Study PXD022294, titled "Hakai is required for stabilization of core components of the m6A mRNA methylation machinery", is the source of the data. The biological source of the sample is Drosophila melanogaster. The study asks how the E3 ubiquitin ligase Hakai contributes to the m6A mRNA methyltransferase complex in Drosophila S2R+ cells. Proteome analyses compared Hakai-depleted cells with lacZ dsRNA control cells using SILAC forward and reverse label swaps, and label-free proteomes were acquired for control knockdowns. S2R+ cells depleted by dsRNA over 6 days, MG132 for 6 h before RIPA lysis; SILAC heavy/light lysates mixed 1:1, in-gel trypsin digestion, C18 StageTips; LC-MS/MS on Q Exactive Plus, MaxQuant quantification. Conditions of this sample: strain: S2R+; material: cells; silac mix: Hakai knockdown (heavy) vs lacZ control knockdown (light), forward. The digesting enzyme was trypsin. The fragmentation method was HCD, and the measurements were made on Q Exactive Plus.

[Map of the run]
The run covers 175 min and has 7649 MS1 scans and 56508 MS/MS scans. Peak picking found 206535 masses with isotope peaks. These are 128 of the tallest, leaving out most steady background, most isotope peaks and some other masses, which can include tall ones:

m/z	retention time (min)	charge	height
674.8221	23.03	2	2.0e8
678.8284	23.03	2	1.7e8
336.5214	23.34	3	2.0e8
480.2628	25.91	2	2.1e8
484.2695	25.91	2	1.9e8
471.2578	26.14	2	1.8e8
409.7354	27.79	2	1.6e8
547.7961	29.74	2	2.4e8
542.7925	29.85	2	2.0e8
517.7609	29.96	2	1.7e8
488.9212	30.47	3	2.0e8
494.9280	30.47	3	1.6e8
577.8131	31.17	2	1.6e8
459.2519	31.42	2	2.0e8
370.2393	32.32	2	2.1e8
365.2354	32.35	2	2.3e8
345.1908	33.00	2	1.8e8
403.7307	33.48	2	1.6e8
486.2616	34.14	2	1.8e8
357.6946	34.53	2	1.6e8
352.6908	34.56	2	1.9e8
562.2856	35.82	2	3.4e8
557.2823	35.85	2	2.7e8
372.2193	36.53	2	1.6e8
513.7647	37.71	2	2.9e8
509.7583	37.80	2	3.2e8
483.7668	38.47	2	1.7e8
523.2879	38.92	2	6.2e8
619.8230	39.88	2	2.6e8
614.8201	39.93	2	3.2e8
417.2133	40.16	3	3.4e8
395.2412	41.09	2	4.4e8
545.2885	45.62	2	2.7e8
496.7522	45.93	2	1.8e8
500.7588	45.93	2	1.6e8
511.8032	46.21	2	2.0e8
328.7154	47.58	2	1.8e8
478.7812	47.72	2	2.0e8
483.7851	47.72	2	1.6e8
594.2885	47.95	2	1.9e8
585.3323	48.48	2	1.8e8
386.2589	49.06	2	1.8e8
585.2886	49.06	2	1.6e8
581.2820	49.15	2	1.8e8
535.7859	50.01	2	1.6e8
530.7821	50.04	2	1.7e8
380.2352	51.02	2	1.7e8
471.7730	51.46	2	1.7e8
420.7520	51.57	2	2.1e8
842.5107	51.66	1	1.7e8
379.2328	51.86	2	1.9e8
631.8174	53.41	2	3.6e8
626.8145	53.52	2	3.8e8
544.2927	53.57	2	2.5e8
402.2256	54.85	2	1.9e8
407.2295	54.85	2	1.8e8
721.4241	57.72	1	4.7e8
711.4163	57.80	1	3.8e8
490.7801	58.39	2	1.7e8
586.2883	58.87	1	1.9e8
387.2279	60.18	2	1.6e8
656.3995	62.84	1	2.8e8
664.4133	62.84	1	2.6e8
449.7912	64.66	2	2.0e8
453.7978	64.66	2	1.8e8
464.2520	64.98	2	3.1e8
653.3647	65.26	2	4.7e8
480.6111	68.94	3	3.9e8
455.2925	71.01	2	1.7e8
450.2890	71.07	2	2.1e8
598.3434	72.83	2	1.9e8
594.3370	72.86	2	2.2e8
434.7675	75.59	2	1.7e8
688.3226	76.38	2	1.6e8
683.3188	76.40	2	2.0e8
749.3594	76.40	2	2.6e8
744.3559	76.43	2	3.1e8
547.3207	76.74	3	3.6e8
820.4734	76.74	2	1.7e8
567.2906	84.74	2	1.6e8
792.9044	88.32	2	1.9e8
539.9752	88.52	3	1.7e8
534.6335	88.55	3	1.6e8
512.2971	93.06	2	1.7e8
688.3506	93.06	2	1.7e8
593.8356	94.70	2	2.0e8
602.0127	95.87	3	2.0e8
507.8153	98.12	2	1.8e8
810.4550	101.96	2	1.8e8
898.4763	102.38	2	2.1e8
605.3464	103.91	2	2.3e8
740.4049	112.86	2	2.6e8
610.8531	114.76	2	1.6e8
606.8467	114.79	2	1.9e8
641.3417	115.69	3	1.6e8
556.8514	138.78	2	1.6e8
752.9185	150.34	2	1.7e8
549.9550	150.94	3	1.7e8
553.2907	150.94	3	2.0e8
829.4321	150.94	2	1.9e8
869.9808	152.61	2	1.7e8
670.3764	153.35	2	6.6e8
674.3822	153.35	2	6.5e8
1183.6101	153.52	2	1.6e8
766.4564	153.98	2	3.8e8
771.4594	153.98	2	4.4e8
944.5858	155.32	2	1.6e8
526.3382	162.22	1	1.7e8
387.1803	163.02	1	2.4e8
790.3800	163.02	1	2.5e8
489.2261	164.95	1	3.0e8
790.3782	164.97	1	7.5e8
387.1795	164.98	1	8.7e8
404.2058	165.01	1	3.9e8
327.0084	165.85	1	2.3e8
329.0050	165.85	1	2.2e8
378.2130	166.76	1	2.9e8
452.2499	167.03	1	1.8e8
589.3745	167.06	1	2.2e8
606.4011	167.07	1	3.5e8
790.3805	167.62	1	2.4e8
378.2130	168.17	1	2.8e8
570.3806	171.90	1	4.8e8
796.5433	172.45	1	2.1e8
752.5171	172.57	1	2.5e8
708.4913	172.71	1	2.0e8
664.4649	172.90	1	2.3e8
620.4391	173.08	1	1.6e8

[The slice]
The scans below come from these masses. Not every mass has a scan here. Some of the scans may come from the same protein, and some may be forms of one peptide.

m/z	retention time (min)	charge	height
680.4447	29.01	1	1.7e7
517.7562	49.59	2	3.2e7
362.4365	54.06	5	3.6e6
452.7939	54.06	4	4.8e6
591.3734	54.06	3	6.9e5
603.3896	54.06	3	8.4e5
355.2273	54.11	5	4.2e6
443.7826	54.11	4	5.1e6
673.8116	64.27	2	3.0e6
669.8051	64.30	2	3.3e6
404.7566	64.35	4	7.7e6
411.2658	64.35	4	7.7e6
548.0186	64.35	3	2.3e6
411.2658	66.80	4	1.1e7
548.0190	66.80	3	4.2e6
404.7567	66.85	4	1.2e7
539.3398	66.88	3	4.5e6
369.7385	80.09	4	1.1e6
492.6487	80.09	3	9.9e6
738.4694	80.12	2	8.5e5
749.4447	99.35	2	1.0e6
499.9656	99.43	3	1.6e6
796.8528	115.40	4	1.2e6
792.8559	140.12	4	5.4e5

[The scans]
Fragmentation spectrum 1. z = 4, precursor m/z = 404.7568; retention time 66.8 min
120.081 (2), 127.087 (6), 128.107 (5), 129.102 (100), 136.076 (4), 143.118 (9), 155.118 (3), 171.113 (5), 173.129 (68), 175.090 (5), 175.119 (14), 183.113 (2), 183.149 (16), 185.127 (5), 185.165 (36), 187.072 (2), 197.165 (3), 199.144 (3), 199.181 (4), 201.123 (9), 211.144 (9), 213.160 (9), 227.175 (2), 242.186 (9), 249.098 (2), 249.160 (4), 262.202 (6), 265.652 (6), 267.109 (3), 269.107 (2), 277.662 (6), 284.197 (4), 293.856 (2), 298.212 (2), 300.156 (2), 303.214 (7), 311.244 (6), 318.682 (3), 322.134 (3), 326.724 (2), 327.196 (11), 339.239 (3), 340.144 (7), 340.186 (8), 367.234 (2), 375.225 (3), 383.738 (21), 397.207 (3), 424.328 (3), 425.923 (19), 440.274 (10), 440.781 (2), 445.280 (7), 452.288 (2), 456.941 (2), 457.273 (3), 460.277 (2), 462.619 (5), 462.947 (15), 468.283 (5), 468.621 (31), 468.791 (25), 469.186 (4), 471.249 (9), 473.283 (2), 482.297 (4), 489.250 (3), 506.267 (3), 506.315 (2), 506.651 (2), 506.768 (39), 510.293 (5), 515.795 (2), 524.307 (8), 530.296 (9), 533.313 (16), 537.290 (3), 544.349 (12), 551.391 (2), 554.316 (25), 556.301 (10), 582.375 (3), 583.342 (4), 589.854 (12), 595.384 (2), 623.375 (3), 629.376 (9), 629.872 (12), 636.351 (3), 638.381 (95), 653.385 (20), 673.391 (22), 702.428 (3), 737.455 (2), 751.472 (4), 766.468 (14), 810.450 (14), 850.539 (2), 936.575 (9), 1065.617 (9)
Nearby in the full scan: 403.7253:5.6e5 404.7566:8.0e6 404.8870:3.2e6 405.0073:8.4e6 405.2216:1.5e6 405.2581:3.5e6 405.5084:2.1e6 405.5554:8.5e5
Possible identities:
1. VIKPLEGLLVNHKR: 99%
Source protein: H/ACA ribonucleoprotein complex subunit 4 (Nop60B, O44081)
Fragment assignments:
- y1, 175.119
- y2, 303.214
- y3, 440.274
- y4, 554.316
- y4 2+, 277.662
- y5, 653.385
- y5 2+, 327.196
- y6, 766.468
- y6 2+, 383.738
- y7 3+, 293.856
- y8, 936.575
- y8 2+, 468.791
- y9, 1065.617
- y9 2+, 533.313
- y10 2+, 589.854
- y11 2+, 638.381
- y11 3+, 425.923
- y12 2+, 702.428
- y12 3+, 468.621
- y13 3+, 506.315
- b2, 213.160
- b5, 551.391
- b7, 737.455
- b8, 850.539
- y4-NH3, 537.290
- y5-NH3 2+, 318.682
- y6-NH3 2+, 375.225
- y8-NH3 2+, 460.277
- y9-H2O 2+, 524.307
- y11-H2O 2+, 629.376
- y11-NH3 2+, 629.872
- b4-NH3 2+, 211.144
- a2, 185.165
- int GL-CO, 143.118
- int GL, 171.113
- int EG, 187.072
- int LL-CO, 199.181
- int LL, 227.175
- int IK, 242.186
- int GLL, 284.197
- int LEG, 300.156
- int IKP, 339.239
- int PLE, 340.186
- int PLEG, 397.207
- int KPLE, 468.283
- int PLEGL, 510.293
- int PLEGLL, 623.375
- y13 3+ isotope, 506.651

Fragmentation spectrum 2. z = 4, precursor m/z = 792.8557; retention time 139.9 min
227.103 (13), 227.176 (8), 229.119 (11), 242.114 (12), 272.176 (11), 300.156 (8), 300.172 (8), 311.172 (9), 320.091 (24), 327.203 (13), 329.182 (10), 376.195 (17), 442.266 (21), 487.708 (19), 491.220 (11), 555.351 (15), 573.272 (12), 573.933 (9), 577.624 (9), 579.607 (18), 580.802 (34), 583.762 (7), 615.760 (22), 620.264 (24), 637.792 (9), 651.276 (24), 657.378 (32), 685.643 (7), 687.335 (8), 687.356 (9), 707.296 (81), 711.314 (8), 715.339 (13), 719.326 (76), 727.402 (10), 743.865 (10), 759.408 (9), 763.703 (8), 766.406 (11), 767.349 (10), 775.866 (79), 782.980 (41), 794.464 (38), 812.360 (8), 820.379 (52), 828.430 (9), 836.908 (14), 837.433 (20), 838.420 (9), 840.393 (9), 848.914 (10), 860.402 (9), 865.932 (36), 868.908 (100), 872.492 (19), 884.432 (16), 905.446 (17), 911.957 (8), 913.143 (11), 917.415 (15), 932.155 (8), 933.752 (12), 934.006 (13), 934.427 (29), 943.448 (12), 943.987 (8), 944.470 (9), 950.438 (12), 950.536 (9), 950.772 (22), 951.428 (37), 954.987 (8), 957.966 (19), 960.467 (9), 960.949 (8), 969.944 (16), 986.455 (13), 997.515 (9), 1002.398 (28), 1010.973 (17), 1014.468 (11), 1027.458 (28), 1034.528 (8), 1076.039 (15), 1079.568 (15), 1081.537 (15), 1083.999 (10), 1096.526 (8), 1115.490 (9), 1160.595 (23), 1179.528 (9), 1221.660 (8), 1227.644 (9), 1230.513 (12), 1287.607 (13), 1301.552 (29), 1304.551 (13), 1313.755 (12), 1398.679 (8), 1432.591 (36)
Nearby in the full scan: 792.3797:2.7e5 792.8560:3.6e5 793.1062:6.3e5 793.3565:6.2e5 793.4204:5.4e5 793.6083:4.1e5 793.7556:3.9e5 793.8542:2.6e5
Possible identities:
1. DGM[Oxidation]VTMHDVLDAMWLYENHKDESM[Oxidation]LR: 85%
2. anything else: 15%
Source protein: H/ACA ribonucleoprotein complex subunit 4 (Nop60B, O44081)
Fragment assignments:
- y9 2+, 573.272
- y10 2+, 637.792
- y11 2+, 719.326
- y12 2+, 775.866
- y13 2+, 868.908
- y13 3+, 579.607
- y14 2+, 934.427
- y15 2+, 969.944
- y16 2+, 1027.458
- y17 2+, 1083.999
- y22 3+, 917.415
- y23 3+, 950.438
- b3, 320.091
- b9, 1002.398
- b10, 1115.490
- b11, 1230.513
- b11 2+, 615.760
- b12, 1301.552
- b12 2+, 651.276
- b13, 1432.591
- y8-NH3, 1014.468
- y9-CH4SO, 1081.537
- y12-CH4SO 2+, 743.865
- y12-NH3 2+, 767.349
- y13-CH4SO 2+, 836.908
- y15-H2O 2+, 960.949
- int LDA, 300.156
- y23 3+ isotope, 950.772

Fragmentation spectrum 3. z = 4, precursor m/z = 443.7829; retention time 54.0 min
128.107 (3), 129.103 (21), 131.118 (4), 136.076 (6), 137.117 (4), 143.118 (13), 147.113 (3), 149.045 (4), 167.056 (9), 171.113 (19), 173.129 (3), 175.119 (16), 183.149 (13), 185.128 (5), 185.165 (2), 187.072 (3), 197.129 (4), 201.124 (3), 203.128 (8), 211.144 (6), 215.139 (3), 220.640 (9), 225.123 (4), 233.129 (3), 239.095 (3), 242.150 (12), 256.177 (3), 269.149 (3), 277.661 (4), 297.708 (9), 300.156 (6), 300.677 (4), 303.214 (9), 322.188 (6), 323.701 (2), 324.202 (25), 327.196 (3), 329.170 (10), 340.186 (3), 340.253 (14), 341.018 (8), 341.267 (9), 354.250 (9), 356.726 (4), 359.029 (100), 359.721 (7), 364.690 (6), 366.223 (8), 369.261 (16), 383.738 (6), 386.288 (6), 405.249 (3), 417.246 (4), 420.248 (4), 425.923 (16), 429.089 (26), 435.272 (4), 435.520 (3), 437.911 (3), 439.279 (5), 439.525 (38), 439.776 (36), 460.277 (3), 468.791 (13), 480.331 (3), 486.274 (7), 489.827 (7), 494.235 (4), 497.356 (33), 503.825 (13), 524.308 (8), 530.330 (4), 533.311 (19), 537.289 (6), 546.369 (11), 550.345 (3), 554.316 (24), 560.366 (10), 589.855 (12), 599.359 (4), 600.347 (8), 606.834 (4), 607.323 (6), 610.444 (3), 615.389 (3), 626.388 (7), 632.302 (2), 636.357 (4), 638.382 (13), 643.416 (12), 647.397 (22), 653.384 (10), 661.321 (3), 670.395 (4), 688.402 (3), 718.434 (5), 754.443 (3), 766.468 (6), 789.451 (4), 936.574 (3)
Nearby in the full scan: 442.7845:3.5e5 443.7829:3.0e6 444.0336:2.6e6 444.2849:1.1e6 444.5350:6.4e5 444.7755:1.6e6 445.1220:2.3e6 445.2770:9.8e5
Compared with scan 1, this peptide measures about 156.10 Da heavier. Shared peaks include that scan's y6, y6 2+, y8, y8 2+, y9 2+, y10 2+, y11 2+ and y11 3+. Moved by the same mass: that scan's b2 to 369.261 (b3 here).
Possible identities:
1. RVIKPLEGLLVNHKR: 99%
Source protein: H/ACA ribonucleoprotein complex subunit 4 (Nop60B, O44081)
Fragment assignments:
- y1, 175.119
- y2, 303.214
- y3 2+, 220.640
- y4, 554.316
- y4 2+, 277.661
- y5, 653.384
- y5 2+, 327.196
- y6, 766.468
- y6 2+, 383.738
- y8, 936.574
- y8 2+, 468.791
- y9 2+, 533.311
- y10 2+, 589.855
- y11 2+, 638.382
- y11 3+, 425.923
- b2, 256.177
- b3, 369.261
- b4, 497.356
- b5 2+, 297.708
- b6 2+, 354.250
- b9 2+, 503.825
- b10 2+, 560.366
- y4-NH3, 537.289
- y4-NH3 2+, 269.149
- y5-NH3, 636.357
- y8-NH3 2+, 460.277
- y9-H2O 2+, 524.308
- b4-NH3, 480.331
- a3, 341.267
- precursor-H2O 4+, 439.279
- precursor-NH3 4+, 439.525
- int LEG, 300.156
- int PLE, 340.186
- precursor-NH3 4+ isotope, 439.776

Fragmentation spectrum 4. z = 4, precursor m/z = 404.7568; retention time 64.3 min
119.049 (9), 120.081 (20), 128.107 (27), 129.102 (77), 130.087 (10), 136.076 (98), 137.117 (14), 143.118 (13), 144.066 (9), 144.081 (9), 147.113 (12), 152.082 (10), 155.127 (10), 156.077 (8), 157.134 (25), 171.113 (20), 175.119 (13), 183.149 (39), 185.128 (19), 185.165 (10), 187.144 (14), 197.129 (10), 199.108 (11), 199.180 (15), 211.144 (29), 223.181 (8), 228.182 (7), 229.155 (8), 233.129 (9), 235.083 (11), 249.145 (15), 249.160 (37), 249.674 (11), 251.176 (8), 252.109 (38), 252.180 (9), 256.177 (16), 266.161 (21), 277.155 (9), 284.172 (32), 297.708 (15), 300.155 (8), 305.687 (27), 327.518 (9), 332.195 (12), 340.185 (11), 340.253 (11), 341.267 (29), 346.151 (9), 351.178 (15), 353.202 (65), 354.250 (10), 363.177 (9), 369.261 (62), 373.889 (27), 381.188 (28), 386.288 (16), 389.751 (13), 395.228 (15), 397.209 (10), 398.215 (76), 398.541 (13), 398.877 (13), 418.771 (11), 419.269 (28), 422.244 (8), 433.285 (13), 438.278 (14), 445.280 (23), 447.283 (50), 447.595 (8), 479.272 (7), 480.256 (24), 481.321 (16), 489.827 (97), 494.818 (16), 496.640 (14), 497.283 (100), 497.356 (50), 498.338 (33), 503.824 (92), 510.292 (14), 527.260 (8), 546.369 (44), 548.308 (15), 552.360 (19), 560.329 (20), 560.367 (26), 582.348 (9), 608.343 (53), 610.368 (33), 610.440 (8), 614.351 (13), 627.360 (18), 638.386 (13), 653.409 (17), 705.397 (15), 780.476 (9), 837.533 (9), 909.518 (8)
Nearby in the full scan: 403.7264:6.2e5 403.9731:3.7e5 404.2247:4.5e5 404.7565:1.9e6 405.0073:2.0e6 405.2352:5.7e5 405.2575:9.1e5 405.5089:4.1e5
Against scan 3, this peptide measures about 156.10 Da lighter. Recurring here: that scan's b2, b3, b4, b5 2+, b6 2+, b9 2+ and b10 2+. Shifted by that mass, divided by the ion's charge: that scan's y2 to 147.113 (y1 here), y4 to 398.215 (y3 here), y5 to 497.283 (y4 here), y5 2+ to 249.145 (y4 2+ here), y6 to 610.368 (y5 here).
Possible identities:
1. RVIKPLEGLLVNHK: 99%
Source protein: H/ACA ribonucleoprotein complex subunit 4 (Nop60B, O44081)
Fragment assignments:
- y1, 147.113
- y2, 284.172
- y3, 398.215
- y4, 497.283
- y4 2+, 249.145
- y5, 610.368
- y5 2+, 305.687
- y7, 780.476
- y8, 909.518
- y10 2+, 560.329
- y10 3+, 373.889
- b2, 256.177
- b3, 369.261
- b4, 497.356
- b5 2+, 297.708
- b6 2+, 354.250
- b7 2+, 418.771
- b8 2+, 447.283
- b9 2+, 503.824
- b10 2+, 560.367
- y1-H2O, 129.102
- y1-NH3, 130.087
- y2-H2O, 266.161
- y3-NH3, 381.188
- y4-H2O, 479.272
- y4-NH3, 480.256
- b8-H2O 2+, 438.278
- b9-H2O 2+, 494.818
- a2, 228.182
- a3, 341.267
- int LEG, 300.155
- int PLE, 340.185
- int VNH, 351.178
- int PLEG, 397.209
- int PLEGL, 510.292

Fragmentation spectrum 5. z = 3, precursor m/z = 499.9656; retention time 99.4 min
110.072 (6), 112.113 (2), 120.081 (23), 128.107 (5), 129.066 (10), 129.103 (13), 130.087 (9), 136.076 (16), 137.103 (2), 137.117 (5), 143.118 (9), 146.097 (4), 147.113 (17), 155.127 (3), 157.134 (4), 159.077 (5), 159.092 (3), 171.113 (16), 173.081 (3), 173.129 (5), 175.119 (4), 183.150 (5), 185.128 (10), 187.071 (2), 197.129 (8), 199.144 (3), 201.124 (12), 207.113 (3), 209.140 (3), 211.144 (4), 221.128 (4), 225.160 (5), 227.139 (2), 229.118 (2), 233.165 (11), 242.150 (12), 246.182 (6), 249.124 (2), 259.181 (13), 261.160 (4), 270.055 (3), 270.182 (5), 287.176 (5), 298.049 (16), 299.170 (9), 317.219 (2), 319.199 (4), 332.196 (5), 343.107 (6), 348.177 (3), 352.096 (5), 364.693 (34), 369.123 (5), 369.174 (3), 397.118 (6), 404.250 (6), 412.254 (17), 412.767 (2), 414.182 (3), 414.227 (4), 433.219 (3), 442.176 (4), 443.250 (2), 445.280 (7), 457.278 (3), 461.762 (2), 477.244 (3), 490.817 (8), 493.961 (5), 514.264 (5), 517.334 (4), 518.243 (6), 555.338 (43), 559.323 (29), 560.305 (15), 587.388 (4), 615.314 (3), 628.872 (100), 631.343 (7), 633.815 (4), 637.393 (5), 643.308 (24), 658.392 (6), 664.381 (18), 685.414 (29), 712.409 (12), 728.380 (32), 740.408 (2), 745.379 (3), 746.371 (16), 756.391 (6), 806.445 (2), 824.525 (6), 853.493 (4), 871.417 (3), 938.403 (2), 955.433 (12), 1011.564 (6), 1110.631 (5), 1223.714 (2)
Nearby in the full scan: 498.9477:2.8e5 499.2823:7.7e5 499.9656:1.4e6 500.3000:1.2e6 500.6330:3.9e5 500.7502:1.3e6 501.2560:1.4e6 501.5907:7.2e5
Possible identities:
1. GALFQ[Deamidated]RPPLISAVK: 99%
Source protein: H/ACA ribonucleoprotein complex subunit 4 (Nop60B, O44081)
Fragment assignments:
- y1, 147.113
- y2, 246.182
- y3, 317.219
- y4, 404.250
- y5, 517.334
- y8, 824.525
- y8 2+, 412.767
- y9 2+, 490.817
- y10 2+, 555.338
- y11 2+, 628.872
- y12 2+, 685.414
- y12 3+, 457.278
- b2, 129.066
- b3, 242.150
- y1-H2O, 129.103
- y1-NH3, 130.087
- precursor-H2O 3+, 493.961
- int ALF, 332.196
- int FQ[Deamidated]R, 433.219
- immonium F, 120.081

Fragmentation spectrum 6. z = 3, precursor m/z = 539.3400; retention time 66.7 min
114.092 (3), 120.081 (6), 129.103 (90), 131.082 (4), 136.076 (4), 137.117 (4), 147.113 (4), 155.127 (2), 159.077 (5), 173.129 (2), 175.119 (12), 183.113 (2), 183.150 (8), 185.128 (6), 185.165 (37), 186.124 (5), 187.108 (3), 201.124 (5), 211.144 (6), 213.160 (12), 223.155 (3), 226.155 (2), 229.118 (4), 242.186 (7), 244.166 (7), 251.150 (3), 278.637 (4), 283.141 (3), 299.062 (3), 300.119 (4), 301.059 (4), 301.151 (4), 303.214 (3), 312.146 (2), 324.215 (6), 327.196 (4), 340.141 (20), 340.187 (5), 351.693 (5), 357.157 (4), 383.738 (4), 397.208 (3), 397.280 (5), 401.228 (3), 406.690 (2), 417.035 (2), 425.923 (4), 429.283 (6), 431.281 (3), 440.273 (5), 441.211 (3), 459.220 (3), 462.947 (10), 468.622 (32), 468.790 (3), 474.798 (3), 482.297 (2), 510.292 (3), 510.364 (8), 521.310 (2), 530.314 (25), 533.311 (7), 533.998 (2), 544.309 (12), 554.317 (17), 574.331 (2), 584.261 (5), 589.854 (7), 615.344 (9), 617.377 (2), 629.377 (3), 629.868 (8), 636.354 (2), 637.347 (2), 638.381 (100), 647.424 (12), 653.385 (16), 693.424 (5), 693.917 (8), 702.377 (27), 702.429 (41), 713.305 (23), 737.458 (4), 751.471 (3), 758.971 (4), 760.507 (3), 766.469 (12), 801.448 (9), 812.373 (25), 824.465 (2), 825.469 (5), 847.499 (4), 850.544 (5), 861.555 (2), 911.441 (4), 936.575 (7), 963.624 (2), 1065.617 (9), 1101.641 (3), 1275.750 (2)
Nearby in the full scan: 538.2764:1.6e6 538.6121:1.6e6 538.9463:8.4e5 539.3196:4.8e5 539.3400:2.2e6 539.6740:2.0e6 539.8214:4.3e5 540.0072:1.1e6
Same neutral mass as scan 1, at another charge and at about the same time. Recurring here: that scan's y8 2+, y9, y9 2+, y10 2+, y11 2+, y11 3+, y12 2+ and y12 3+.
Possible identities:
1. VIKPLEGLLVNHKR: 99%
Source protein: H/ACA ribonucleoprotein complex subunit 4 (Nop60B, O44081)
Fragment assignments:
- y1, 175.119
- y2, 303.214
- y3, 440.273
- y4, 554.317
- y5, 653.385
- y5 2+, 327.196
- y6, 766.469
- y6 2+, 383.738
- y8, 936.575
- y8 2+, 468.790
- y9, 1065.617
- y9 2+, 533.311
- y10 2+, 589.854
- y11, 1275.750
- y11 2+, 638.381
- y11 3+, 425.923
- y12 2+, 702.429
- y12 3+, 468.622
- y13 2+, 758.971
- b2, 213.160
- b7, 737.458
- b8, 850.544
- b9, 963.624
- y5-NH3, 636.354
- y11-H2O 2+, 629.377
- y11-NH3 2+, 629.868
- y12-H2O 2+, 693.424
- y12-NH3 2+, 693.917
- b4-NH3 2+, 211.144
- a2, 185.165
- int KP, 226.155
- int IK, 242.186
- int PLE, 340.187
- int PLEG, 397.208
- int PLEGL, 510.292

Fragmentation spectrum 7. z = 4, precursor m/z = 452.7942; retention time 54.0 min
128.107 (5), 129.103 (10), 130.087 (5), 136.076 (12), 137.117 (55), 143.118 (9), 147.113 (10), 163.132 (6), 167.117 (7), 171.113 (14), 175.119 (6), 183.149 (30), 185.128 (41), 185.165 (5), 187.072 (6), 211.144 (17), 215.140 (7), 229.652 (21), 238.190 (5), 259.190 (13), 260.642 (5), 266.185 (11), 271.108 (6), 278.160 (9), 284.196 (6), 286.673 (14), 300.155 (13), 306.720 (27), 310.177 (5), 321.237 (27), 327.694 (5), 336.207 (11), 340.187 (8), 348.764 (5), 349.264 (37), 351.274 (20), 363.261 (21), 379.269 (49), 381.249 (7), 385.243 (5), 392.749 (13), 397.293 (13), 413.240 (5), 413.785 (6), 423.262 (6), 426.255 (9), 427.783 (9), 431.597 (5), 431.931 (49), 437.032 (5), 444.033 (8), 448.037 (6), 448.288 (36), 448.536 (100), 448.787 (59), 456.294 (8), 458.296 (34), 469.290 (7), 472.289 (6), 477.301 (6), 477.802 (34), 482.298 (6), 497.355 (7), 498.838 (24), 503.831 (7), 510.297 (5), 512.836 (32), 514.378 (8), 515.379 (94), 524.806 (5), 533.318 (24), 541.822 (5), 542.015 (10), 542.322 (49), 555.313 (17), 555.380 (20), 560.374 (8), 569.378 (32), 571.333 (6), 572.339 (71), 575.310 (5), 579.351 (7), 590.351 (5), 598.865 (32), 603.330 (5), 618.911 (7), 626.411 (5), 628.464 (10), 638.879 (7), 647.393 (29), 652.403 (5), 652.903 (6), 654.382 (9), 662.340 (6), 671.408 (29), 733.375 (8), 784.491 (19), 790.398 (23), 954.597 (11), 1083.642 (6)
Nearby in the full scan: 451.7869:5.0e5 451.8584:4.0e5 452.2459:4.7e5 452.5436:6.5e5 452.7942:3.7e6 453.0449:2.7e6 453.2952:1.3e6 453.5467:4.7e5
Possible identities:
1. R[Label:13C(6)15N(4)]VIK[Label:13C(6)15N(2)]PLEGLLVNHK[Label:13C(6)15N(2)]R[Label:13C(6)15N(4)]: 99%
Source protein: H/ACA ribonucleoprotein complex subunit 4 (Nop60B, O44081)
Fragment assignments:
- y1, 185.128
- y2, 321.237
- y3, 458.296
- y3 2+, 229.652
- y4, 572.339
- y4 2+, 286.673
- y5, 671.408
- y5 2+, 336.207
- y6, 784.491
- y6 2+, 392.749
- y8, 954.597
- y8 2+, 477.802
- y9, 1083.642
- y9 2+, 542.322
- y10 2+, 598.865
- y11 2+, 647.393
- y11 3+, 431.931
- y12 3+, 477.301
- b2, 266.185
- b3, 379.269
- b4, 515.379
- b5 2+, 306.720
- b6 2+, 363.261
- b7 2+, 427.783
- b8 2+, 456.294
- b9 2+, 512.836
- b10 2+, 569.378
- b11 2+, 618.911
- b14 3+, 542.015
- y1-H2O, 167.117
- y4-NH3, 555.313
- y4-NH3 2+, 278.160
- y5-NH3, 654.382
- y5-NH3 2+, 327.694
- y8-NH3 2+, 469.290
- y9-H2O 2+, 533.318
- y10-NH3 2+, 590.351
- y11-NH3 2+, 638.879
- b9-H2O 2+, 503.831
- b10-H2O 2+, 560.374
- a2, 238.190
- a3, 351.274
- precursor-H2O 4+, 448.288
- precursor-NH3 4+, 448.536
- int GL-CO, 143.118
- int GL, 171.113
- int PL-CO, 183.149
- int EG, 187.072
- int PL, 211.144
- int GLL, 284.196
- int LEG, 300.155
- int PLE, 340.187
- int LEGL, 413.240
- precursor-NH3 4+ isotope, 448.787

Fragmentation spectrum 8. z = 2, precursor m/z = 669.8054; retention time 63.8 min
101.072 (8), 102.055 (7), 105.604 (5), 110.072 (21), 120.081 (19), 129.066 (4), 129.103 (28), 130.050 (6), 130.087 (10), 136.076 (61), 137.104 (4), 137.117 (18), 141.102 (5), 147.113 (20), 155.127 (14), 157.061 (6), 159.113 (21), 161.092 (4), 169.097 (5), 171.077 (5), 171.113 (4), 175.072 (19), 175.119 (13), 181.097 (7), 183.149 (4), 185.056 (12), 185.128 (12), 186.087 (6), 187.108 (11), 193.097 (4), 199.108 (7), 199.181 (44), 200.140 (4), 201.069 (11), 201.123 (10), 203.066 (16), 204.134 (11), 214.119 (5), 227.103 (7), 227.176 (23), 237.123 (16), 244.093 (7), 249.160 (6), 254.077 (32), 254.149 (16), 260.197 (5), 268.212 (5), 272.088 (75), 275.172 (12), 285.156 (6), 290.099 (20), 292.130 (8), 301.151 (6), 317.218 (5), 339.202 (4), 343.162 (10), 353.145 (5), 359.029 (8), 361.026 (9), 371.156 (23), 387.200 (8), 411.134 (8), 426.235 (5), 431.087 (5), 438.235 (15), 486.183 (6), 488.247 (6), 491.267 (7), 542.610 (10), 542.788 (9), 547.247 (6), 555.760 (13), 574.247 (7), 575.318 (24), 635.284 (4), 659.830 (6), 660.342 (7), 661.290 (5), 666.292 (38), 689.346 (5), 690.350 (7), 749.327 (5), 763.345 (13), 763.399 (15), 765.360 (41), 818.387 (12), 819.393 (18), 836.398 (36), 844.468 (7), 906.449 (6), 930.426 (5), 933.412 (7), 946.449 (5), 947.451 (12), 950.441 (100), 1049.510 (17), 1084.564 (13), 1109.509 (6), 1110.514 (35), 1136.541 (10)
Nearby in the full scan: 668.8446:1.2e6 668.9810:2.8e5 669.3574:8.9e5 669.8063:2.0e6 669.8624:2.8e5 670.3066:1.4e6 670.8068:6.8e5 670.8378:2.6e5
Possible identities:
1. DSSVNAVC[Nethylmaleimide]YGAK: 99%
Source protein: H/ACA ribonucleoprotein complex subunit 4 (Nop60B, O44081)
Fragment assignments:
- y1, 147.113
- y3, 275.172
- y4, 438.235
- y5, 666.292
- y6, 765.360
- y7, 836.398
- y8, 950.441
- y9, 1049.510
- y10, 1136.541
- b2, 203.066
- b3, 290.099
- b6, 574.247
- y1-H2O, 129.103
- y1-NH3, 130.087
- y2-H2O, 200.140
- y2-NH3, 201.123
- y8-NH3, 933.412
- b2-H2O, 185.056
- b3-H2O, 272.088
- b4-H2O, 371.156
- b5-NH3, 486.183
- a2, 175.072
- precursor-NH3 2+, 661.290
- int GA-CO, 101.072
- int GA, 129.066
- int SV-CO, 159.113
- int SV-H2O, 169.097
- int AV, 171.113
- int NA, 186.087
- int SV, 187.108
- int VN, 214.119
- int VNA, 285.156
- int YGA, 292.130
- int SVN, 301.151
- immonium Y, 136.076

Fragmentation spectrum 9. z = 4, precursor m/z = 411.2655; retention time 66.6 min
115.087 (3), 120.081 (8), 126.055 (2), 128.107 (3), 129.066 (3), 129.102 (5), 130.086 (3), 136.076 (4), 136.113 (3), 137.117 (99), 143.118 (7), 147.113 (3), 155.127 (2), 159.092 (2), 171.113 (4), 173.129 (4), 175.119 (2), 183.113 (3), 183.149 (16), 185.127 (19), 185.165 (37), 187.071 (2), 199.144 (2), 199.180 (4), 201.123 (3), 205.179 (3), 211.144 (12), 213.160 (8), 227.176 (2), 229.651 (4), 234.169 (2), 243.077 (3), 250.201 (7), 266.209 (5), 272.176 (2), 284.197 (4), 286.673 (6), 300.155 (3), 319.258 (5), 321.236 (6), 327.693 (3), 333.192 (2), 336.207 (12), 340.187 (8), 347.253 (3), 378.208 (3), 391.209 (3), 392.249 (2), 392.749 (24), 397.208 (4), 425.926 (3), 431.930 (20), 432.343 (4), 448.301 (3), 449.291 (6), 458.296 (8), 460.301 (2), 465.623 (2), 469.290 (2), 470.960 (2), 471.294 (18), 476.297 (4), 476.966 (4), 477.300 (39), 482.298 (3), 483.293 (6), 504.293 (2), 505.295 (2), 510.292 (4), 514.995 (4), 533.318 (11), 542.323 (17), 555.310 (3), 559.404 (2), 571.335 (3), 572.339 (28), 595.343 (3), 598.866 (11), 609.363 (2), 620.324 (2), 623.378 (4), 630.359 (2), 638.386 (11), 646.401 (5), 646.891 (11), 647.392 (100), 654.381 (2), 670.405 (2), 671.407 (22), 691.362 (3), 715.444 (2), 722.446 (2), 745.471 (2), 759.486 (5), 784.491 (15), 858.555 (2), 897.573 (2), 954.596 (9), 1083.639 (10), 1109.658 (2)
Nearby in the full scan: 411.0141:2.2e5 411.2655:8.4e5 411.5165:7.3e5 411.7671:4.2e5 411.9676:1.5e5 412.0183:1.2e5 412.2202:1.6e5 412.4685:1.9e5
Compared with scan 7, this peptide measures about 166.11 Da lighter. Recurring here: that scan's y6 2+, y8, y9, y9 2+, y10 2+, y11 2+, y11 3+ and y12 3+. Moved by the same mass: scan 7's b3 to 213.160 (b2 here).
Possible identities:
1. VIK[Label:13C(6)15N(2)]PLEGLLVNHK[Label:13C(6)15N(2)]R[Label:13C(6)15N(4)]: 99%
Source protein: H/ACA ribonucleoprotein complex subunit 4 (Nop60B, O44081)
Fragment assignments:
- y1, 185.127
- y2, 321.236
- y3, 458.296
- y3 2+, 229.651
- y4, 572.339
- y4 2+, 286.673
- y5, 671.407
- y5 2+, 336.207
- y6, 784.491
- y6 2+, 392.749
- y7, 897.573
- y7 2+, 449.291
- y8, 954.596
- y9, 1083.639
- y9 2+, 542.323
- y10 2+, 598.866
- y11 2+, 647.392
- y11 3+, 431.930
- y12 2+, 715.444
- y12 3+, 477.300
- y13 3+, 514.995
- b2, 213.160
- b5, 559.404
- b7, 745.471
- b8, 858.555
- y4-NH3, 555.310
- y5-NH3, 654.381
- y5-NH3 2+, 327.693
- y8-NH3 2+, 469.290
- y9-H2O 2+, 533.318
- y11-H2O 2+, 638.386
- a2, 185.165
- int GL-CO, 143.118
- int GL, 171.113
- int PL-CO, 183.149
- int EG, 187.071
- int LL-CO, 199.180
- int PL, 211.144
- int LL, 227.176
- int K[Label:13C(6)15N(2)]P, 234.169
- int IK[Label:13C(6)15N(2)], 250.201
- int GLL, 284.197
- int LEG, 300.155
- int PLE, 340.187
- int IK[Label:13C(6)15N(2)]P, 347.253
- int PLEG, 397.208
- int K[Label:13C(6)15N(2)]PLE, 476.297
- int PLEGL, 510.292
- int PLEGLL, 623.378

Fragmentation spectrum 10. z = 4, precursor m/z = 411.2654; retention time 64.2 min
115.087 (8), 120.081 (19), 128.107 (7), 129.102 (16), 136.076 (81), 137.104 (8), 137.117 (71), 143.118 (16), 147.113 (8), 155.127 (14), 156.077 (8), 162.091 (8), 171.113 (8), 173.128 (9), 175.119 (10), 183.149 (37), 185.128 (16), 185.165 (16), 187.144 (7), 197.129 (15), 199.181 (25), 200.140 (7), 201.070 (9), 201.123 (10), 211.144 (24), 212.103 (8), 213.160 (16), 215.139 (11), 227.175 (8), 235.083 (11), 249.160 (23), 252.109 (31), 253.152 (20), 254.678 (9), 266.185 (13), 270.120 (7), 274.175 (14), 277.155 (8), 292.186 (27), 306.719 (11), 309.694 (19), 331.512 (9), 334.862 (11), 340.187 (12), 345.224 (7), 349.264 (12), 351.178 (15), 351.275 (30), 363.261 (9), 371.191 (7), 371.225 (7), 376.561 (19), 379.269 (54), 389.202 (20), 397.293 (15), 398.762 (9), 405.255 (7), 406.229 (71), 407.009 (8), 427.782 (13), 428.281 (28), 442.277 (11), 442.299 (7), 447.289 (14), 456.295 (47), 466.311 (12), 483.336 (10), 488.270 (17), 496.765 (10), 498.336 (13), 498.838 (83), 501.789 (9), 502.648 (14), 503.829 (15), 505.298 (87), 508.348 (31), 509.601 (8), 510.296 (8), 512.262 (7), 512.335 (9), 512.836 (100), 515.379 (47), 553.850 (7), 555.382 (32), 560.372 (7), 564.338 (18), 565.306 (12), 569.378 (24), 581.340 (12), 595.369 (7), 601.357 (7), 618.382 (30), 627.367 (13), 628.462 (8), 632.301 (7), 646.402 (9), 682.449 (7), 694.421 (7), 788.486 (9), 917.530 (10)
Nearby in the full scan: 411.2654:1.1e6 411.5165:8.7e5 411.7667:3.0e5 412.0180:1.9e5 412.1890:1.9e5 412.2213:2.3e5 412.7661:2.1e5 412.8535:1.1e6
Compared with scan 7, the neutral mass is about 166.12 Da lighter. Recurring here: that scan's b3, b4, b5 2+, b6 2+, b7 2+, b8 2+, b9 2+ and b10 2+. Shifted by that mass, divided by the ion's charge: that scan's y2 to 155.127 (y1 here), y3 to 292.186 (y2 here), y4 to 406.229 (y3 here), y5 to 505.298 (y4 here), y5 2+ to 253.152 (y4 2+ here).
Possible identities:
1. R[Label:13C(6)15N(4)]VIK[Label:13C(6)15N(2)]PLEGLLVNHK[Label:13C(6)15N(2)]: 99%
Source protein: H/ACA ribonucleoprotein complex subunit 4 (Nop60B, O44081)
Fragment assignments:
- y1, 155.127
- y2, 292.186
- y3, 406.229
- y4, 505.298
- y4 2+, 253.152
- y5, 618.382
- y5 2+, 309.694
- y7, 788.486
- y8, 917.530
- y10 2+, 564.338
- y10 3+, 376.561
- b2, 266.185
- b3, 379.269
- b4, 515.379
- b5 2+, 306.719
- b6 2+, 363.261
- b7 2+, 427.782
- b8 2+, 456.295
- b9 2+, 512.836
- b10 2+, 569.378
- y1-H2O, 137.117
- y2-H2O, 274.175
- y3-NH3, 389.202
- y4-NH3, 488.270
- y5-NH3, 601.357
- b2-NH3, 249.160
- b8-H2O 2+, 447.289
- b9-H2O 2+, 503.829
- b10-H2O 2+, 560.372
- a3, 351.275
- precursor-NH3 4+, 407.009
- int GL-CO, 143.118
- int GL, 171.113
- int PL-CO, 183.149
- int VI-CO, 185.165
- int LL-CO, 199.181
- int PL, 211.144
- int VI, 213.160
- int LL, 227.175
- int NH, 252.109
- int PLE, 340.187
- int VNH, 351.178
- int PLEGL, 510.296

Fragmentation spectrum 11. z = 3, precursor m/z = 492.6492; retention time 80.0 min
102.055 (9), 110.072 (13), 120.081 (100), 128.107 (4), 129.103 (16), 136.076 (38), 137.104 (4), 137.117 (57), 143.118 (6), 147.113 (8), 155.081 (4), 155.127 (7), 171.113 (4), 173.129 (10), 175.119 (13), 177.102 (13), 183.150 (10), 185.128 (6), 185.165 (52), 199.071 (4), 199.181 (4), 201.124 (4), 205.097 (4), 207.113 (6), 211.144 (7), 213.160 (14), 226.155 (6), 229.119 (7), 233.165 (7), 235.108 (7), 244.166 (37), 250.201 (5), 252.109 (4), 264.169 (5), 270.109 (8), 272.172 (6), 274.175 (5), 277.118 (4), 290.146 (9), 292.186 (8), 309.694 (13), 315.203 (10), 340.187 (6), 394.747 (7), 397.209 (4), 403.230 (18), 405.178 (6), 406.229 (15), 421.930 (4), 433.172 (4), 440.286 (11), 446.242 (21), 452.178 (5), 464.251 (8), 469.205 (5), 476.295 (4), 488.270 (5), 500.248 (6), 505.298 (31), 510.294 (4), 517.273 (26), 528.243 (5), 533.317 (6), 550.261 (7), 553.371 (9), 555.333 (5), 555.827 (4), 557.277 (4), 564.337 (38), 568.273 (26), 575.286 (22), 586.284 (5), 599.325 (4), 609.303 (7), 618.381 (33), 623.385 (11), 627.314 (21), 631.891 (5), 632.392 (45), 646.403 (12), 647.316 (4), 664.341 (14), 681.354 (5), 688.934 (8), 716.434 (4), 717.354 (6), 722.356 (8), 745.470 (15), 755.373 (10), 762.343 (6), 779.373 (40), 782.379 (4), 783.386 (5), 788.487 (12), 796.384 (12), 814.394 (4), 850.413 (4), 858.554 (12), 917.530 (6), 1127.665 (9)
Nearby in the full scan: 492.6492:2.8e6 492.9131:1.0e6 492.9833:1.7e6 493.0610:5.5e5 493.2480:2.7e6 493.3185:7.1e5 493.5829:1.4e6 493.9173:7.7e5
Against scan 1, this peptide measures about 140.07 Da lighter. The peaks in common include that scan's b2. Shifted by that mass, divided by the ion's charge: that scan's y12 2+ to 632.392 (y11 2+ here), y12 3+ to 421.930 (y11 3+ here).
Possible identities:
1. VIK[Label:13C(6)15N(2)]PLEGLLVNHK[Label:13C(6)15N(2)]: 99%
Source protein: H/ACA ribonucleoprotein complex subunit 4 (Nop60B, O44081)
Fragment assignments:
- y1, 155.127
- y2, 292.186
- y3, 406.229
- y4, 505.298
- y5, 618.381
- y5 2+, 309.694
- y7, 788.487
- y7 2+, 394.747
- y8, 917.530
- y10, 1127.665
- y10 2+, 564.337
- y11 2+, 632.392
- y11 3+, 421.930
- y12 2+, 688.934
- b2, 213.160
- b7, 745.470
- b8, 858.554
- y1-H2O, 137.117
- y2-H2O, 274.175
- y4-NH3, 488.270
- y10-H2O 2+, 555.333
- y10-NH3 2+, 555.827
- y11-H2O 2+, 623.385
- a2, 185.165
- int PLE, 340.187
- int PLEG, 397.209
- int LLVN, 440.286
- int K[Label:13C(6)15N(2)]PLE, 476.295
- int PLEGL, 510.294
- immonium E, 102.055
- immonium H, 110.072

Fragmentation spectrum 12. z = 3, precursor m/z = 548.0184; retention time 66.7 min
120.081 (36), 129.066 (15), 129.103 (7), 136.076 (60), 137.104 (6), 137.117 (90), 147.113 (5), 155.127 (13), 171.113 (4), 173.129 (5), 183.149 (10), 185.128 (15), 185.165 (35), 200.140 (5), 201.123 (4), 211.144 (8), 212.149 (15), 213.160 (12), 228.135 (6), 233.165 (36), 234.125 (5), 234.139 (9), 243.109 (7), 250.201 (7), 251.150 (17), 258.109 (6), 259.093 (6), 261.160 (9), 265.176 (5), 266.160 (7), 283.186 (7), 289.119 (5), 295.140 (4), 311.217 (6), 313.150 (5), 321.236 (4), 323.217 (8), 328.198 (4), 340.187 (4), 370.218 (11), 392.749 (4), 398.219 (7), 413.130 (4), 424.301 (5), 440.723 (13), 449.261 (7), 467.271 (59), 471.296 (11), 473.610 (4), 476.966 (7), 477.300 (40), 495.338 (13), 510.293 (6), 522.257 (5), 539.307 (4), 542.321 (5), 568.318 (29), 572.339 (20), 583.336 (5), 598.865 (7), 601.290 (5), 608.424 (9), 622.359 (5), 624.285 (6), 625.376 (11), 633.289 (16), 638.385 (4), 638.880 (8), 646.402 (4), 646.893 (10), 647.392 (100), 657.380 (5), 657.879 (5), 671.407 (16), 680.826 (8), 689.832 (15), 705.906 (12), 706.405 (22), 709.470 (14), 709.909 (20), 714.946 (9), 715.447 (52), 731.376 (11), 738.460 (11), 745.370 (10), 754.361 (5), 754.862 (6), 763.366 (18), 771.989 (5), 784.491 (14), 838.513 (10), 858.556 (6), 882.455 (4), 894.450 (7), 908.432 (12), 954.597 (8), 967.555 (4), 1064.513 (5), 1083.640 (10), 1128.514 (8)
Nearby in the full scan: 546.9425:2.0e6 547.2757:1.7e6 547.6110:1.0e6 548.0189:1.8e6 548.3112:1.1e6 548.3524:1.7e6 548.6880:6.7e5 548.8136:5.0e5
The same neutral mass as scan 9, at another charge and at about the same time. Recurring here: scan 9's y6 2+, y8, y9, y9 2+, y10 2+, y11 2+, y12 2+ and y12 3+.
Possible identities:
1. VIK[Label:13C(6)15N(2)]PLEGLLVNHK[Label:13C(6)15N(2)]R[Label:13C(6)15N(4)]: 99%
Source protein: H/ACA ribonucleoprotein complex subunit 4 (Nop60B, O44081)
Fragment assignments:
- y1, 185.128
- y2, 321.236
- y4, 572.339
- y5, 671.407
- y6, 784.491
- y6 2+, 392.749
- y8, 954.597
- y9, 1083.640
- y9 2+, 542.321
- y10 2+, 598.865
- y11 2+, 647.392
- y12 2+, 715.447
- y12 3+, 477.300
- y13 2+, 771.989
- b2, 213.160
- b8, 858.556
- y11-H2O 2+, 638.385
- y11-NH3 2+, 638.880
- a2, 185.165
- int PLE, 340.187
- int PLEGL, 510.293

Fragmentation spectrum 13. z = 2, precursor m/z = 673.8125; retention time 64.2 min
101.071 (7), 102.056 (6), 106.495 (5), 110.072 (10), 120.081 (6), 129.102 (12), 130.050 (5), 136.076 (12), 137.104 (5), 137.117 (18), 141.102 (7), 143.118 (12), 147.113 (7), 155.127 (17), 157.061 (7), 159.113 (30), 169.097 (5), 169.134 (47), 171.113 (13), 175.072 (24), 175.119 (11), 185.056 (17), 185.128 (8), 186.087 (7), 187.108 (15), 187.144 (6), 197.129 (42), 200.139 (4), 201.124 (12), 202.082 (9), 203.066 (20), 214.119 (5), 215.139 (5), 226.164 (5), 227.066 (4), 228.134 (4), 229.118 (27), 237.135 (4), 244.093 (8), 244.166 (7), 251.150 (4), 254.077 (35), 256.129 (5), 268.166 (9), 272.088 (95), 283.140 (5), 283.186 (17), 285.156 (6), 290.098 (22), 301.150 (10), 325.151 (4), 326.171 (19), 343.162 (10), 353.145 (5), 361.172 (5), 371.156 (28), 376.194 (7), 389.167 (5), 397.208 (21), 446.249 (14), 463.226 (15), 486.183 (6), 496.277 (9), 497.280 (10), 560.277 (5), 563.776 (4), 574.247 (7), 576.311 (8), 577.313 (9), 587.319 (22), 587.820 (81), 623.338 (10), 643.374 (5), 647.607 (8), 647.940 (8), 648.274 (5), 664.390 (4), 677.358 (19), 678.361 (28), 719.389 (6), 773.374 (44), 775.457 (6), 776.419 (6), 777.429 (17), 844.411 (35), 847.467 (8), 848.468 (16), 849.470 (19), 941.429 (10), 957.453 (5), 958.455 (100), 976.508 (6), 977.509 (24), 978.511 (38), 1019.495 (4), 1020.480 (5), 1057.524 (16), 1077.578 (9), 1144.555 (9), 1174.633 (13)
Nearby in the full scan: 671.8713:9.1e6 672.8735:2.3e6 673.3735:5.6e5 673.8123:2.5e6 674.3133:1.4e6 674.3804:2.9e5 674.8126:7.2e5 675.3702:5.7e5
Compared with scan 8, the neutral mass is about 8.01 Da heavier. Recurring here: scan 8's b2, b3 and b6. Shifted by that mass: that scan's y1 to 155.127, y3 to 283.186, y4 to 446.249, y6 to 773.374, y7 to 844.411.
Possible identities:
1. DSSVNAVC[Nethylmaleimide]YGAK[Label:13C(6)15N(2)]: 99%
Source protein: H/ACA ribonucleoprotein complex subunit 4 (Nop60B, O44081)
Fragment assignments:
- y1, 155.127
- y2, 226.164
- y3, 283.186
- y4, 446.249
- y6, 773.374
- y7, 844.411
- y8, 958.455
- y9, 1057.524
- y10, 1144.555
- b2, 203.066
- b3, 290.098
- b4, 389.167
- b6, 574.247
- y1-H2O, 137.117
- y8-NH3, 941.429
- y10-H2O 2+, 563.776
- b2-H2O, 185.056
- b3-H2O, 272.088
- b4-H2O, 371.156
- b5-NH3, 486.183
- a2, 175.072
- a4, 361.172
- int SVN-H2O, 283.140
- int VNA, 285.156
- int SVN, 301.150
- immonium Y, 136.076

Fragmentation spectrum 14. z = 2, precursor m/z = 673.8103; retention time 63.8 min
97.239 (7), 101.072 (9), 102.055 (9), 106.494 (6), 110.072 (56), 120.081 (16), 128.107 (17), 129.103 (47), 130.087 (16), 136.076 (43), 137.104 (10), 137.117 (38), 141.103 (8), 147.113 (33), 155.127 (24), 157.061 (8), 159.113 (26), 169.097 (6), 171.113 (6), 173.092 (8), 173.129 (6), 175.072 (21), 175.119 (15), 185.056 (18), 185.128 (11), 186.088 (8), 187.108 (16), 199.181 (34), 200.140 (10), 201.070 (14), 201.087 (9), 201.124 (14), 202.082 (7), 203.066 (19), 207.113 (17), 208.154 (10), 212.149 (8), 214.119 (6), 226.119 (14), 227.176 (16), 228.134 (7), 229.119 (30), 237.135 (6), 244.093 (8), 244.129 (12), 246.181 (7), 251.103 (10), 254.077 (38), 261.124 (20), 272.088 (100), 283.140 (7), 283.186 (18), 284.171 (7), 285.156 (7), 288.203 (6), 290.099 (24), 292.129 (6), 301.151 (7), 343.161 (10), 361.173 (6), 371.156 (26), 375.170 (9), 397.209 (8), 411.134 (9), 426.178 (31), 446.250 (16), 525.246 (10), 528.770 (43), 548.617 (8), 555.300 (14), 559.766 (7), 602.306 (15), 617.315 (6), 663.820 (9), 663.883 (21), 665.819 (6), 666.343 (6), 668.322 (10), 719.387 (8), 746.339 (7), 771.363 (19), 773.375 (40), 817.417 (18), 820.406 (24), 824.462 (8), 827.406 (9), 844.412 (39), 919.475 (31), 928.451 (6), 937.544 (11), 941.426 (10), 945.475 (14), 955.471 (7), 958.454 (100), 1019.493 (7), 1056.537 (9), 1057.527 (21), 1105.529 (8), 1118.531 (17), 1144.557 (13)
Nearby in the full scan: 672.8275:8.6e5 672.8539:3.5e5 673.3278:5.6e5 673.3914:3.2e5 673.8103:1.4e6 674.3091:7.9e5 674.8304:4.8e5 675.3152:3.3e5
The same precursor as scan 13 and at about the same time. Shared peaks include scan 13's y1, y3, y4, y6, y7, y8, y9 and y10.
Possible identities:
1. DSSVNAVC[Nethylmaleimide]YGAK[Label:13C(6)15N(2)]: 99%
Source protein: H/ACA ribonucleoprotein complex subunit 4 (Nop60B, O44081)
Fragment assignments:
- y1, 155.127
- y3, 283.186
- y4, 446.250
- y6, 773.375
- y7, 844.412
- y8, 958.454
- y9, 1057.527
- y10, 1144.557
- b2, 203.066
- b3, 290.099
- y1-H2O, 137.117
- y2-H2O, 208.154
- y8-NH3, 941.426
- b2-H2O, 185.056
- b3-H2O, 272.088
- b4-H2O, 371.156
- a2, 175.072
- int SVN-H2O, 283.140
- int VNA, 285.156
- int YGA, 292.129
- int SVN, 301.151
- immonium Y, 136.076

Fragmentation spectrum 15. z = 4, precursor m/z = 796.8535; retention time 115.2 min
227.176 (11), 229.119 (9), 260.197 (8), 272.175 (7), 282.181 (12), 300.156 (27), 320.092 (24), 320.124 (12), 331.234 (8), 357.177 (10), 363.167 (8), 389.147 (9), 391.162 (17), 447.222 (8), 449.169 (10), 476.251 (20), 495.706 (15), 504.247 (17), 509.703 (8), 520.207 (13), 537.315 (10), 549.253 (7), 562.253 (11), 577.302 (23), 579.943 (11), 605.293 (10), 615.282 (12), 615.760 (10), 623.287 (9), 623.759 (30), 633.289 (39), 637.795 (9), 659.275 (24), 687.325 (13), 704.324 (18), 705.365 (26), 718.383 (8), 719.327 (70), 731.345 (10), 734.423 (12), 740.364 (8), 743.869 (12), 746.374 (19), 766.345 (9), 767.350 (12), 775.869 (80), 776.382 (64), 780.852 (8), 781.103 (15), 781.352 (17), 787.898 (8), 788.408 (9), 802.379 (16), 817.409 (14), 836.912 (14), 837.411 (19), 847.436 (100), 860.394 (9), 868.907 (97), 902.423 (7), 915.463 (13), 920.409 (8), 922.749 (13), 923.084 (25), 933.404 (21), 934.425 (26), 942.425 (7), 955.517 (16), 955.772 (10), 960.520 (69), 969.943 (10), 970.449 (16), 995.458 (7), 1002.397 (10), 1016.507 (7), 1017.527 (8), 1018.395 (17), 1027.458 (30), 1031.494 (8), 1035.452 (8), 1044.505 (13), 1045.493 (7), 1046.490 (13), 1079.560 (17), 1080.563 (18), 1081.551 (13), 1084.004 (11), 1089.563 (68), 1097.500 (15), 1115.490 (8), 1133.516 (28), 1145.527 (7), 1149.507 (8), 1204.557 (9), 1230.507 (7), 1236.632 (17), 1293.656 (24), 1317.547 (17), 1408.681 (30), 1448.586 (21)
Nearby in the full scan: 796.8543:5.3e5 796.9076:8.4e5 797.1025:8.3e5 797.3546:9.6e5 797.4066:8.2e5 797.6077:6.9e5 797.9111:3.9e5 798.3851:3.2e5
Possible identities:
1. DGM[Dioxidation]VTMHDVLDAMWLYENHKDESM[Oxidation]LR: 20%
2. DGMVTM[Dioxidation]HDVLDAMWLYENHKDESM[Oxidation]LR: 20%
3. anything else: 60%
These differ only in where the modification sits.
Source protein: H/ACA ribonucleoprotein complex subunit 4 (Nop60B, O44081), if the peptide is right
Fragment assignments under the best match:
- y6, 766.345
- y8, 1031.494
- y9, 1145.527
- y10 2+, 637.795
- y11 2+, 719.327
- y12 2+, 775.869
- y13 2+, 868.907
- y14 2+, 934.425
- y14 3+, 623.287
- y15 2+, 969.943
- y16 2+, 1027.458
- y17 2+, 1084.004
- b9, 1018.395
- b9 2+, 509.703
- b11 2+, 623.759
- b12, 1317.547
- b12 2+, 659.275
- b13, 1448.586
- y11-CH4SO 2+, 687.325
- y12-CH4SO 2+, 743.869
- y12-NH3 2+, 767.350
- y13-CH4SO 2+, 836.912
- y13-NH3 2+, 860.394
- y14-CH4SO 2+, 902.423
- y16-CH4SO 2+, 995.458
- precursor-CH4SO 4+, 780.852
- int LDA, 300.156
- precursor-CH4SO 4+ isotope, 781.103
- precursor-CH4SO 4+ 2nd isotope, 781.352
- y13-CH4SO 2+ isotope, 837.411
- y15 2+ isotope, 970.449

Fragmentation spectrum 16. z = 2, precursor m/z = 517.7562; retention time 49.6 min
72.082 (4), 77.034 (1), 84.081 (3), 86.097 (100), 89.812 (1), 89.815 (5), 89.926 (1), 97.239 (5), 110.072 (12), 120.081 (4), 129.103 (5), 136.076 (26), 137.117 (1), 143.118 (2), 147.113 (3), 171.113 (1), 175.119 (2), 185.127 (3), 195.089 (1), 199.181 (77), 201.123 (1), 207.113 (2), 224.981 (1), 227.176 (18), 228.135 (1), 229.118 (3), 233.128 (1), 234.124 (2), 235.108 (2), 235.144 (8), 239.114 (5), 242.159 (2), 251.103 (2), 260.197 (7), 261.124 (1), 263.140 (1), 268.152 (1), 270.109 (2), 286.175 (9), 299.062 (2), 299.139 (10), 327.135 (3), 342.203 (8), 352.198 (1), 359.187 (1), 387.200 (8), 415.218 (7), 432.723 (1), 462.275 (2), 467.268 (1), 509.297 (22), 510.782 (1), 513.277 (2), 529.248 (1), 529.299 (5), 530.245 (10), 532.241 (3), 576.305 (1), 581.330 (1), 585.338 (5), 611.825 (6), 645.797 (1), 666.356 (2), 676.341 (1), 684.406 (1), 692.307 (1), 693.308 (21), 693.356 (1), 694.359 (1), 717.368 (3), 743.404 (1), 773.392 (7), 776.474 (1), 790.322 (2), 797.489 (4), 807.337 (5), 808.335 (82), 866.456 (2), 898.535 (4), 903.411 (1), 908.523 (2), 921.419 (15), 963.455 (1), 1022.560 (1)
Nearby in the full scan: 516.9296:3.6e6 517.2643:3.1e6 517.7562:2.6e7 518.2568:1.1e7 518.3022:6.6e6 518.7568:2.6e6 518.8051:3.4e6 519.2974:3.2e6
Possible identities:
1. LLDYDETR[Label:13C(6)15N(4)]: 99%
Source protein: H/ACA ribonucleoprotein complex subunit 4 (Nop60B, O44081)
Fragment assignments:
- y1, 185.127
- y2, 286.175
- y3, 415.218
- y4, 530.245
- y5, 693.308
- y6, 808.335
- y7, 921.419
- b2, 227.176
- b3, 342.203
- y6-H2O, 790.322
- y7-H2O, 903.411
- a2, 199.181
- int LD-CO, 201.123
- int LD, 229.118
- immonium L/I, 86.097
- immonium Y, 136.076

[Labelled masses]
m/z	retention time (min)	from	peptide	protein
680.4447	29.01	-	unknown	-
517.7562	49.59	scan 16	LLDYDETR[Label:13C(6)15N(4)]	Nop60B
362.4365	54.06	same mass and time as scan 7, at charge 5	R[Label:13C(6)15N(4)]VIK[Label:13C(6)15N(2)]PLEGLLVNHK[Label:13C(6)15N(2)]R[Label:13C(6)15N(4)]	Nop60B
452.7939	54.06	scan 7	R[Label:13C(6)15N(4)]VIK[Label:13C(6)15N(2)]PLEGLLVNHK[Label:13C(6)15N(2)]R[Label:13C(6)15N(4)]	Nop60B
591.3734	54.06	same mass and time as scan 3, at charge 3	RVIKPLEGLLVNHKR	Nop60B
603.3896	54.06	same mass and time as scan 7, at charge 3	R[Label:13C(6)15N(4)]VIK[Label:13C(6)15N(2)]PLEGLLVNHK[Label:13C(6)15N(2)]R[Label:13C(6)15N(4)]	Nop60B
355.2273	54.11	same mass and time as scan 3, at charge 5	RVIKPLEGLLVNHKR	Nop60B
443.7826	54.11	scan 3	RVIKPLEGLLVNHKR	Nop60B
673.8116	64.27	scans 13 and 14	DSSVNAVC[Nethylmaleimide]YGAK[Label:13C(6)15N(2)]	Nop60B
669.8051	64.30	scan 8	DSSVNAVC[Nethylmaleimide]YGAK	Nop60B
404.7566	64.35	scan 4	RVIKPLEGLLVNHK	Nop60B
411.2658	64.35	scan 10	R[Label:13C(6)15N(4)]VIK[Label:13C(6)15N(2)]PLEGLLVNHK[Label:13C(6)15N(2)]	Nop60B
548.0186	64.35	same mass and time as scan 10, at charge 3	R[Label:13C(6)15N(4)]VIK[Label:13C(6)15N(2)]PLEGLLVNHK[Label:13C(6)15N(2)]	Nop60B
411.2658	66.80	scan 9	VIK[Label:13C(6)15N(2)]PLEGLLVNHK[Label:13C(6)15N(2)]R[Label:13C(6)15N(4)]	Nop60B
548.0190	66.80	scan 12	VIK[Label:13C(6)15N(2)]PLEGLLVNHK[Label:13C(6)15N(2)]R[Label:13C(6)15N(4)]	Nop60B
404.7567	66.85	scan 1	VIKPLEGLLVNHKR	Nop60B
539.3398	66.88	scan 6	VIKPLEGLLVNHKR	Nop60B
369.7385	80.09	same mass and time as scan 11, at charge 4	VIK[Label:13C(6)15N(2)]PLEGLLVNHK[Label:13C(6)15N(2)]	Nop60B
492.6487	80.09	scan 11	VIK[Label:13C(6)15N(2)]PLEGLLVNHK[Label:13C(6)15N(2)]	Nop60B
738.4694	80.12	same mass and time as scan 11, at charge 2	VIK[Label:13C(6)15N(2)]PLEGLLVNHK[Label:13C(6)15N(2)]	Nop60B
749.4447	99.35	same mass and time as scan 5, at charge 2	GALFQ[Deamidated]RPPLISAVK	Nop60B
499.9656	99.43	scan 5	GALFQ[Deamidated]RPPLISAVK	Nop60B
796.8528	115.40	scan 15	DGM[Dioxidation]VTMHDVLDAMWLYENHKDESM[Oxidation]LR (only a guess)	Nop60B, if the peptide is right
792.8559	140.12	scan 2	DGM[Oxidation]VTMHDVLDAMWLYENHKDESM[Oxidation]LR	Nop60B

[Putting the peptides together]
- Scans 1, 2, 3, 4, 5, 6, 7, 8, 9, 10, 11, 12, 13, 14 and 16: 8 peptides of H/ACA ribonucleoprotein complex subunit 4 (Nop60B, O44081). These scans cover residues 176-189, 202-209, 256-296 and 301-312 of its 508 residues. Scan 15 may belong here too.